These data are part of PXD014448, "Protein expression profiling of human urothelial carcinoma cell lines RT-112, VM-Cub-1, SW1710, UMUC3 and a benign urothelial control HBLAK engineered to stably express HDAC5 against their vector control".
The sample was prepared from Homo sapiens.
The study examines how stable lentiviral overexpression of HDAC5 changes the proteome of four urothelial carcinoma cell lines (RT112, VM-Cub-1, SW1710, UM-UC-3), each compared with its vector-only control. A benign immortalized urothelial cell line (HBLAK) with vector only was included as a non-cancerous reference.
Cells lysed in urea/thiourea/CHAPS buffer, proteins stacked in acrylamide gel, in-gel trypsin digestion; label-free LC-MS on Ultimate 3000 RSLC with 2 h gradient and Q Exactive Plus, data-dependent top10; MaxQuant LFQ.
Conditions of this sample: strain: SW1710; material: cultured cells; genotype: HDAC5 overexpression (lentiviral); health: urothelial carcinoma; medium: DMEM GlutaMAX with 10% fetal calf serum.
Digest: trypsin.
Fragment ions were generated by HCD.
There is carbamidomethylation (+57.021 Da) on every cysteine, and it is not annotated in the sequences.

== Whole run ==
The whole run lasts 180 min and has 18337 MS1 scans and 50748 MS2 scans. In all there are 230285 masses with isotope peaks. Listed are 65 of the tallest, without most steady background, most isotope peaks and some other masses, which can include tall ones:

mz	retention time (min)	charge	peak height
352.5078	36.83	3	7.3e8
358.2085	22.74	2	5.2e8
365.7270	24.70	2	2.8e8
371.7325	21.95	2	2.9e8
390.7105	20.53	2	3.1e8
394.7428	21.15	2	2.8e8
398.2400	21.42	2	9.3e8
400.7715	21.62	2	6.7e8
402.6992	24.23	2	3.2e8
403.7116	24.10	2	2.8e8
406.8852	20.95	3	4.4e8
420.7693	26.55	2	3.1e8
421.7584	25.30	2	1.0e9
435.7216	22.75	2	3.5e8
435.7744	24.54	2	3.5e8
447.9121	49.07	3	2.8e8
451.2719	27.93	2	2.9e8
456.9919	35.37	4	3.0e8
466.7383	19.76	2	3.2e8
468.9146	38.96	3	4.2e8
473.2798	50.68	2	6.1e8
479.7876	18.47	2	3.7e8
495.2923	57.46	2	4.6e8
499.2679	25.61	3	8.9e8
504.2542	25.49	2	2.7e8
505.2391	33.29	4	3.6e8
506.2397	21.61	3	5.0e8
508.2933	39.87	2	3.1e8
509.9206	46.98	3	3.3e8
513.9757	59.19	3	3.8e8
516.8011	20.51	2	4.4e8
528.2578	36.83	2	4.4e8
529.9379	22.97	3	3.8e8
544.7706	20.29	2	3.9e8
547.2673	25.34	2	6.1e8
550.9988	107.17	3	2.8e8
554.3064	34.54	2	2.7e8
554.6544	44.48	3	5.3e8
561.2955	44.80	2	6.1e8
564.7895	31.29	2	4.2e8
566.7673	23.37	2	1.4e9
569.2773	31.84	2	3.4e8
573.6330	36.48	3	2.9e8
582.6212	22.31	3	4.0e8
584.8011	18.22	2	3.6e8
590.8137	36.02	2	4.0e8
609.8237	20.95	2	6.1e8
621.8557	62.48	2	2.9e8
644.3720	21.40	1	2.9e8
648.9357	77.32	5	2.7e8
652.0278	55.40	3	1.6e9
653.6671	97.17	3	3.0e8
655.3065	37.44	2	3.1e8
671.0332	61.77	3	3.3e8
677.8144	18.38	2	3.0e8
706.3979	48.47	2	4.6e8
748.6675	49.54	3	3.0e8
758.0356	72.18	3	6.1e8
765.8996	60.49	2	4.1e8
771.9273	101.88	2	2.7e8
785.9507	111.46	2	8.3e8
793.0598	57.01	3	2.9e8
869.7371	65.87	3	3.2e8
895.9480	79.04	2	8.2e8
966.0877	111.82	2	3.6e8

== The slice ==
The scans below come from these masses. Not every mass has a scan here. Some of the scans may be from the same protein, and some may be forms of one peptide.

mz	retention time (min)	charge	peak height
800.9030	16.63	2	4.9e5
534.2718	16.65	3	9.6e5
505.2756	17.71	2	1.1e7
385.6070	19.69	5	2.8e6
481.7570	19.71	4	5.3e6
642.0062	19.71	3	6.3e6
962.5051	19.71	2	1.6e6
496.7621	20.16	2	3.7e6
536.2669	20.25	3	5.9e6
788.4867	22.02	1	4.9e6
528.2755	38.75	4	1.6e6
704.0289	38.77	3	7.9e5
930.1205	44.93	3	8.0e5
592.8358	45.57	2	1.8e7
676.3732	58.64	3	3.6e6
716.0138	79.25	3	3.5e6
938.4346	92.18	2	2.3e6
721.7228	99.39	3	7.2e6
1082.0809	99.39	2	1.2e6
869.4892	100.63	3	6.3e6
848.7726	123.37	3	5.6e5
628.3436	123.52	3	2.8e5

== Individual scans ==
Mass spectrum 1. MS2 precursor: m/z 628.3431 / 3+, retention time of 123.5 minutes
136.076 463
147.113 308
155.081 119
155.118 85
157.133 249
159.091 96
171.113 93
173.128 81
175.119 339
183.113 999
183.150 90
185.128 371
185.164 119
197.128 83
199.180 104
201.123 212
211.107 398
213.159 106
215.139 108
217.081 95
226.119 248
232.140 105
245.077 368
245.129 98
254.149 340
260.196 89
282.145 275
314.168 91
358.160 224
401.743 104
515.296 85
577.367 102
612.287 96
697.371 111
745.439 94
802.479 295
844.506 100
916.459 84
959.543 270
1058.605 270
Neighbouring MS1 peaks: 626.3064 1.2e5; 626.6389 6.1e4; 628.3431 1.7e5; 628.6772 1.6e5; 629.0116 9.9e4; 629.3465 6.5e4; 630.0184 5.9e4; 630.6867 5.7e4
Assignments: imm(Y) (136.076); y1 (147.113); b2 (155.081); y2 (260.196); y7^2 (401.743); y5 (577.367); y7 (802.479)
ID: GPFYFILGADPQFGLIK (confidence 0.90)
Protein: Serine/threonine-protein phosphatase CPPED1 (CPPED1, Q9BRF8)

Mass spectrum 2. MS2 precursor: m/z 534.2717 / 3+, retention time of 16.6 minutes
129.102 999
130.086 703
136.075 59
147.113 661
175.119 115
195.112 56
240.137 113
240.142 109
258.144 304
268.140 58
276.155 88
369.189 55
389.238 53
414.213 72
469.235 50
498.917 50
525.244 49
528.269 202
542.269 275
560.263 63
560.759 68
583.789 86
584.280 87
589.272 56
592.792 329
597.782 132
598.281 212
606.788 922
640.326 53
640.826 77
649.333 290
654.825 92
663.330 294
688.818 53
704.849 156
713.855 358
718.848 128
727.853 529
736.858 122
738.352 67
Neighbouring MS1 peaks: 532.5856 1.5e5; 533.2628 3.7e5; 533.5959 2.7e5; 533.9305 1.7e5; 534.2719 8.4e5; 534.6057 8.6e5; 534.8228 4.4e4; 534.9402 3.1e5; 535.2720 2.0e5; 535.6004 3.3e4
Assignments: y1-18 (129.102); y1-17 (130.086); y1 (147.113); y2-18 (258.144); b2-17 (268.140); y2 (276.155); y3 (389.238); b3 (414.213); b7-17^2 (469.235); b4-17 (525.244); p-18^3 (528.269); b4 (542.269); b9-18^2 (597.782); b9-17^2 (598.281); b9^2 (606.788); b10^2 (663.330); b11-18^2 (718.848); b11^2 (727.853)
ID: QREQQRQEELEK (confidence 0.90)
Protein: Histone deacetylase 5 (HDAC5, Q9UQL6)

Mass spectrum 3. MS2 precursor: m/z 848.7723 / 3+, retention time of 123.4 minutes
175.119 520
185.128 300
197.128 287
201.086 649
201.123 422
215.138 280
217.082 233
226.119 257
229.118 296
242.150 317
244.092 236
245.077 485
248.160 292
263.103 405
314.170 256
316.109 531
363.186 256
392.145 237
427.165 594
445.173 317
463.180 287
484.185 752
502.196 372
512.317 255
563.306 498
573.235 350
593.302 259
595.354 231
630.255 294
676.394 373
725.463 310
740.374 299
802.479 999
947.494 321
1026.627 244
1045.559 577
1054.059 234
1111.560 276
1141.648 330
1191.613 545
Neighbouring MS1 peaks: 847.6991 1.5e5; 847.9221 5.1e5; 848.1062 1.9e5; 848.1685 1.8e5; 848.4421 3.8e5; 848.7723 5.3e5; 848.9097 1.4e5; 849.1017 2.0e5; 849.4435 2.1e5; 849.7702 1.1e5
Assignments: b2 (217.082); b12-18^2 (740.374); y7 (802.479); y10 (1045.559); y11-17 (1141.648)
ID: ESEWKGPFYFILGADPQFGLIK with an M+2 precursor (confidence 0.50)
Protein: Serine/threonine-protein phosphatase CPPED1 (CPPED1, Q9BRF8), if the peptide is right

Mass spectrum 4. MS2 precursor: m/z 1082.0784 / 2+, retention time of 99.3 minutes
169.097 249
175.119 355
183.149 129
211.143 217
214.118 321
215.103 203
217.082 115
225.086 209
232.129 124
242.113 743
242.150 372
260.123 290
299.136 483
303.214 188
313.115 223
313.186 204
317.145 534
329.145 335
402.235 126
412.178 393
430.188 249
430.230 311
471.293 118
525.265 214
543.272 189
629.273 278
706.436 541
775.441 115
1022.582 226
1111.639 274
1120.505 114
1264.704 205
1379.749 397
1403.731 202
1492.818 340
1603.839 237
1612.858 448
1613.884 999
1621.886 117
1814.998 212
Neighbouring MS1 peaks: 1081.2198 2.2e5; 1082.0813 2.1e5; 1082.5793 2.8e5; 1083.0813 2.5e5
Assignments: b2 (214.118); b3 (329.145); b4-18 (412.178); b4 (430.188); b5-18 (525.265); b5 (543.272); y9 (1022.582); y11 (1264.704); y12 (1379.749); y13 (1492.818); y14-17 (1603.839)
ID: VNDTIQIDLETGKITDFIK (confidence 0.90)
Protein: Small ribosomal subunit protein eS4, X isoform (RPS4X, P62701)

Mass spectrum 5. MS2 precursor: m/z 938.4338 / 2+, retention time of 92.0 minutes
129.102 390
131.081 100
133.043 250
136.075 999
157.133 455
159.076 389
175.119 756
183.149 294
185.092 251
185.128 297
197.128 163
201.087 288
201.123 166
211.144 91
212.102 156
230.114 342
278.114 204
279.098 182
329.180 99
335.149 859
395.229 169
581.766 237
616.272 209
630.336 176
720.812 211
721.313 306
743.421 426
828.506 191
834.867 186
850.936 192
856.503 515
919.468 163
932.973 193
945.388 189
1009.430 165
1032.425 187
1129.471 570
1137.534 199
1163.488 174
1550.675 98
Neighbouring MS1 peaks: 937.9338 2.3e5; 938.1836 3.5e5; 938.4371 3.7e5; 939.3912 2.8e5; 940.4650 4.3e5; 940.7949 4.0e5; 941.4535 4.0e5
Assignments: y1-18 (129.102); imm(Y) (136.075); a2 (157.133); b2 (185.128); y3 (395.229); b6-18 (721.313); y10 (1137.534)
ID: AIYDFEAAEDNELTFK (confidence 0.60)
Protein: Signal transducing adapter molecule 1 (STAM, Q92783), if the peptide is right

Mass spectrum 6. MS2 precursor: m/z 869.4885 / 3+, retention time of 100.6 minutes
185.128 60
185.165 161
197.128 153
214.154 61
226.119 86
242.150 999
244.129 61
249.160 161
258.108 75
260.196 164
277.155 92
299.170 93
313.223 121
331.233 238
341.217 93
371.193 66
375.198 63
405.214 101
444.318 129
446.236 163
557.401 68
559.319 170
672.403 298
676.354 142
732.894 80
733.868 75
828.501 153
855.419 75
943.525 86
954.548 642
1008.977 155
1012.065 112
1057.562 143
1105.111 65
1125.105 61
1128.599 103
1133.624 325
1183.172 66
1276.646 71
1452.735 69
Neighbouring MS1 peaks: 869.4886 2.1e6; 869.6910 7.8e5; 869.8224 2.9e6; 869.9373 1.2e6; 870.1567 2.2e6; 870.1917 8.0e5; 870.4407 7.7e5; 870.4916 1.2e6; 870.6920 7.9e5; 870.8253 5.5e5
Assignments: int(AL) (185.128); a3 (214.154); int(VGS-18) (226.119); b3 (242.150); int(VGS) (244.129); int(EQ) (258.108); y2 (260.196); y3-18 (313.223); y3 (331.233); b4 (341.217); int(QEL) (371.193); y4 (444.318); y5 (557.401); y16^2 (954.548); y17^2 (1012.065); y19^2 (1105.111); y20-17^2 (1125.105); y20^2 (1133.624)
ID: GALVGSVDPTLREQQLQQELLALK (confidence 0.90)
Protein: Histone deacetylase 5 (HDAC5, Q9UQL6)

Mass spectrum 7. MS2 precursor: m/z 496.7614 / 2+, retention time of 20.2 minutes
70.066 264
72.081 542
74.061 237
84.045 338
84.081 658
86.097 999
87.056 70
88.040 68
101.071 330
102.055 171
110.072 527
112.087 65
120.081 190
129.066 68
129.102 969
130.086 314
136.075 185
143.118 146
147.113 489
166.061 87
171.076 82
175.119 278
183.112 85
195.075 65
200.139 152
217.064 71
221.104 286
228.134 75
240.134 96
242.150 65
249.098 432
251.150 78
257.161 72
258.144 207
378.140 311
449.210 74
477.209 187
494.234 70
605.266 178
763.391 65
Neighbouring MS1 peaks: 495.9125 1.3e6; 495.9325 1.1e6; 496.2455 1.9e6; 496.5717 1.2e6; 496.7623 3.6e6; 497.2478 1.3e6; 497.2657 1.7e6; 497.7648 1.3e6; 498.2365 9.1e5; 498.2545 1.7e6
Assignments: imm(V) (72.081); a1 (84.045); imm(K-17) (84.081); imm(L/I) (86.097); imm(Q) (101.071); imm(E) (102.055); imm(H) (110.072); y1-18 (129.102); y1-17 (130.086); y1 (147.113); int(VQ-28) (200.139); a2 (221.104); int(VQ) (228.134); int(QL) (242.150); b2 (249.098); y2-18 (257.161); y2-17 (258.144); b3 (378.140); a4 (449.210); b4 (477.209); int(HEVQ) (494.234); b5 (605.266)
ID: [Gln->pyro-Glu]-QHEVQLQK (confidence 0.99)
Protein: Histone deacetylase 5 (HDAC5, Q9UQL6)

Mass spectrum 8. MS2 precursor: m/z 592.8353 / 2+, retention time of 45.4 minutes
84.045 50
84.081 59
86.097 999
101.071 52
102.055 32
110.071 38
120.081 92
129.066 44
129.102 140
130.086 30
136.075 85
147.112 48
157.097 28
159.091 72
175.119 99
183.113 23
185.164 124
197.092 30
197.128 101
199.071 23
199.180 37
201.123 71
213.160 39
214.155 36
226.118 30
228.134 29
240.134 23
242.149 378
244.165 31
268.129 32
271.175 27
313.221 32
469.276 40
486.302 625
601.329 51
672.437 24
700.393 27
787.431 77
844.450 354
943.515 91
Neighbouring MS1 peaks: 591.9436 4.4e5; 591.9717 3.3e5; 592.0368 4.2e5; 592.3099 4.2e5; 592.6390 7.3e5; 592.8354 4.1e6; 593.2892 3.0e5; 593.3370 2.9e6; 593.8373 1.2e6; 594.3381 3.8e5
Assignments: imm(L/I) (86.097); a2 (101.071); b2 (129.066); int(VG-28) (129.102); int(VG) (157.097); y1 (175.119); int(LV-28) (185.164); int(LV) (213.160); a3 (214.155); b3 (242.149); y2-17 (271.175); y4-17 (469.276); y4 (486.302); y5 (601.329); y6 (700.393); y7 (787.431); y8 (844.450); y9 (943.515)
ID: GALVGSVDPTLR (confidence 0.99)
Protein: Histone deacetylase 5 (HDAC5, Q9UQL6)

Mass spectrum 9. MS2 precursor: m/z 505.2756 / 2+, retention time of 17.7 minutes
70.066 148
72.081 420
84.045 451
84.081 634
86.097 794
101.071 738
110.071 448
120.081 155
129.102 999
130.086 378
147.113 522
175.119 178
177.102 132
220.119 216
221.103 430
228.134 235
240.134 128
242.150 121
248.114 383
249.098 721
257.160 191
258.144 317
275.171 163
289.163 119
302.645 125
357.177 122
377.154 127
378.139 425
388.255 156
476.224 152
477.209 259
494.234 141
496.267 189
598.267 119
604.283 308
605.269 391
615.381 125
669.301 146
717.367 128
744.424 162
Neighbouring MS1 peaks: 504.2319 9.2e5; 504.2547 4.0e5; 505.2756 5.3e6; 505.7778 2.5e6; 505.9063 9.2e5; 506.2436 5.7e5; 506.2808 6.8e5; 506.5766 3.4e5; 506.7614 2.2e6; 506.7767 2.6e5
Assignments: imm(V) (72.081); imm(E-18) (84.045); imm(K-17) (84.081); imm(L/I) (86.097); a1 (101.071); imm(H) (110.071); y1-18 (129.102); y1-17 (130.086); y1 (147.113); int(VQ) (228.134); int(QL) (242.150); b2-18 (248.114); b2-17 (249.098); y2-18 (257.160); y2-17 (258.144); y2 (275.171); b5-18^2 (302.645); int(EVQ) (357.177); b3-18 (377.154); b3-17 (378.139); y3 (388.255); b4-18 (476.224); b4-17 (477.209); b4 (494.234); p-18^2 (496.267); b5-18 (604.283); b5-17 (605.269); y5 (615.381); b6-18 (717.367); y6 (744.424)
ID: QHEVQLQK (confidence 0.99)
Protein: Histone deacetylase 5 (HDAC5, Q9UQL6)

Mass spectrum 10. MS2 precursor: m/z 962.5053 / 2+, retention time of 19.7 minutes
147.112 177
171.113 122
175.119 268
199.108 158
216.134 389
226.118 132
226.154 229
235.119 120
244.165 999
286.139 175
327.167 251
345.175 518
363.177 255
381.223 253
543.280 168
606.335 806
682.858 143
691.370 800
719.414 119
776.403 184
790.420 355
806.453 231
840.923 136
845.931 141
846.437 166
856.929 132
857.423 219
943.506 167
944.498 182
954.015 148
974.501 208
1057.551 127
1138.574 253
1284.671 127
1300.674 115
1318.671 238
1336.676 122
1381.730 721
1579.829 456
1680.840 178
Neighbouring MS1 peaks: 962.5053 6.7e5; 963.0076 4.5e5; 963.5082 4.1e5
Assignments: y1 (147.112); int(GL) (171.113); b2-17 (199.108); b2 (216.134); int(PQ) (226.118); y2-18 (226.154); int(HP) (235.119); y2 (244.165); b3-18 (327.167); b3 (345.175); int(PQH) (363.177); y3 (381.223); b5 (543.280); y5 (606.335); y13-17^2 (682.858); y13^2 (691.370); y6 (719.414); y15^2 (790.420); y7 (806.453); b16^2 (840.923); y16-18^2 (845.931); y16-18^2 M+1 (846.437); y8 (943.506); y9 (1057.551); y12 (1284.671); b13 (1318.671); y13 (1381.730); y15 (1579.829); b16 (1680.840)
ID: SKEPTPGGLNHSLPQHPK (confidence 0.99)
Protein: Histone deacetylase 5 (HDAC5, Q9UQL6)

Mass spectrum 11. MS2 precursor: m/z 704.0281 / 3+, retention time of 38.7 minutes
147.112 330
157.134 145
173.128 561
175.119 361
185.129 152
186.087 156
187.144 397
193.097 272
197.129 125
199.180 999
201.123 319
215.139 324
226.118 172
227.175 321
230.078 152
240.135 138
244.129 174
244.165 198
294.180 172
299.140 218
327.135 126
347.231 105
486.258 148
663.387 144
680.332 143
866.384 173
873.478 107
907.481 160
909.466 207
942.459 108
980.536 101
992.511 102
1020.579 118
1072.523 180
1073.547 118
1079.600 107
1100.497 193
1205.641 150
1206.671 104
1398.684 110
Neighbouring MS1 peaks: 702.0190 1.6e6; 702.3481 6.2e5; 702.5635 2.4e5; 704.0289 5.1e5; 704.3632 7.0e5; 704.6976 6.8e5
Assignments: y1 (147.112); a2 (199.180); b2 (227.175); y2 (294.180); int(IDKE) (486.258); y5 (680.332); y7 (909.466); y14^2 (942.459); y8 (1072.523)
ID: IIIDKEYYYTKEEQFK (confidence 0.90)
Protein: COP9 signalosome complex subunit 6 (COPS6, Q7L5N1)

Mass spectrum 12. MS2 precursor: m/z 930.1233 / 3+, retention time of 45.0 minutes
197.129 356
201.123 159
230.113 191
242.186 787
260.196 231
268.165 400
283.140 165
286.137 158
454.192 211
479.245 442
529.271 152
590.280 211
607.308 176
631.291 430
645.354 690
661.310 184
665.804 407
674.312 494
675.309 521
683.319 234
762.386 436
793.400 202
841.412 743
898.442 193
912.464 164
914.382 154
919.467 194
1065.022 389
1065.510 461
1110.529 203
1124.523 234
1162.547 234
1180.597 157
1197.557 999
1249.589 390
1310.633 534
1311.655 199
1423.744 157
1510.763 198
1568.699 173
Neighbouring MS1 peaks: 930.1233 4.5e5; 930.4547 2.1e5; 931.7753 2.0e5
Assignments: b2 (230.113); b3-18 (283.140); y5 (479.245); y6-17 (590.280); y6 (607.308); b11-17^2 (631.291); b12-18^2 (674.312); b12^2 (683.319); y8 (793.400); b8-17 (914.382); y11 (1110.529); b10-17 (1124.523); y12 (1197.557); y13 (1310.633); y14 (1423.744); y15 (1510.763)
ID: QTAEDKEEPLHSIISSTESVQGSTSK (confidence 0.90)
Protein: Heat shock protein 75 kDa, mitochondrial (TRAP1, Q12931)

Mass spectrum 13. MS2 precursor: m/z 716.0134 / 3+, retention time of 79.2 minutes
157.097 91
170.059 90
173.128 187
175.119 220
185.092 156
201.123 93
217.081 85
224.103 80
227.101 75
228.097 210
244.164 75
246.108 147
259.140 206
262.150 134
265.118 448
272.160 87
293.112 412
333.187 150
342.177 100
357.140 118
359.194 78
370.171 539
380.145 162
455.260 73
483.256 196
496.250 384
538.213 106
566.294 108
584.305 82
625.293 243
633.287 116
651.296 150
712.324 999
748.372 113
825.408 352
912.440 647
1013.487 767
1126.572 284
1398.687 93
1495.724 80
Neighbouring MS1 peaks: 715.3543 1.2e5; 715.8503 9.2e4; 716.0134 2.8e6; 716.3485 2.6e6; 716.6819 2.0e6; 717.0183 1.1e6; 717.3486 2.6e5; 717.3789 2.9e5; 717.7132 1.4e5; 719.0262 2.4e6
Assignments: int(PS-28) (157.097); int(SL-28) (173.128); y1 (175.119); int(PS) (185.092); int(SL) (201.123); int(ES) (217.081); int(SSA-18) (228.097); int(SSA) (246.108); y2 (262.150); a2 (265.118); int(SAL) (272.160); b2 (293.112); y3 (333.187); int(SSAL) (359.194); int(PSGQ) (370.171); b3 (380.145); int(PSGQL) (483.256); y4 (496.250); b5 (538.213); int(PSGQLT) (584.305); y5 (625.293); b6-18 (633.287); b6 (651.296); y6 (712.324); y14^2 (748.372); y7 (825.408); y8 (912.440); y9 (1013.487); y10 (1126.572); y13 (1398.687); y14 (1495.724)
ID: YESSALPSGQLTSLSEYASR (confidence 0.99)
Protein: Heat shock protein 75 kDa, mitochondrial (TRAP1, Q12931)

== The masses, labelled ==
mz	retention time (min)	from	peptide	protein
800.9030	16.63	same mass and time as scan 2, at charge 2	QREQQRQEELEK	HDAC5
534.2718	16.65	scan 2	QREQQRQEELEK	HDAC5
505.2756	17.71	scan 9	QHEVQLQK	HDAC5
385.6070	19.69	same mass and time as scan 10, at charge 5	SKEPTPGGLNHSLPQHPK	HDAC5
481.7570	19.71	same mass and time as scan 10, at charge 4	SKEPTPGGLNHSLPQHPK	HDAC5
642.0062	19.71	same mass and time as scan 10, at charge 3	SKEPTPGGLNHSLPQHPK	HDAC5
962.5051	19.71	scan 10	SKEPTPGGLNHSLPQHPK	HDAC5
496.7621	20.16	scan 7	[Gln->pyro-Glu]-QHEVQLQK	HDAC5
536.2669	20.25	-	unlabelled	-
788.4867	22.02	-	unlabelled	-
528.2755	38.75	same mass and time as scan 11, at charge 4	IIIDKEYYYTKEEQFK	COPS6
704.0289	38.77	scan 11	IIIDKEYYYTKEEQFK	COPS6
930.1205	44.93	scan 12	QTAEDKEEPLHSIISSTESVQGSTSK	TRAP1
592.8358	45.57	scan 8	GALVGSVDPTLR	HDAC5
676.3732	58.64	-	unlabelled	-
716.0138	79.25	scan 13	YESSALPSGQLTSLSEYASR	TRAP1
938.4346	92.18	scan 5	AIYDFEAAEDNELTFK (uncertain)	STAM, if the peptide is right
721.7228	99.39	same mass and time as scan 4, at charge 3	VNDTIQIDLETGKITDFIK	RPS4X
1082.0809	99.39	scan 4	VNDTIQIDLETGKITDFIK	RPS4X
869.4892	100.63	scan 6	GALVGSVDPTLREQQLQQELLALK	HDAC5
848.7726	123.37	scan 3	ESEWKGPFYFILGADPQFGLIK with an M+2 precursor (only a guess)	CPPED1, if the peptide is right
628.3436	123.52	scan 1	GPFYFILGADPQFGLIK	CPPED1

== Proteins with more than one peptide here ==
- Scans 2, 6, 7, 8, 9 and 10: 5 peptides of Histone deacetylase 5 (HDAC5, Q9UQL6). These scans cover residues 61-84, 108-115, 146-157 and 195-212 of its 1122 residues.
- Scans 12 and 13: 2 peptides of Heat shock protein 75 kDa, mitochondrial (TRAP1, Q12931). These scans cover residues 62-87 and 470-489 of its 704 residues.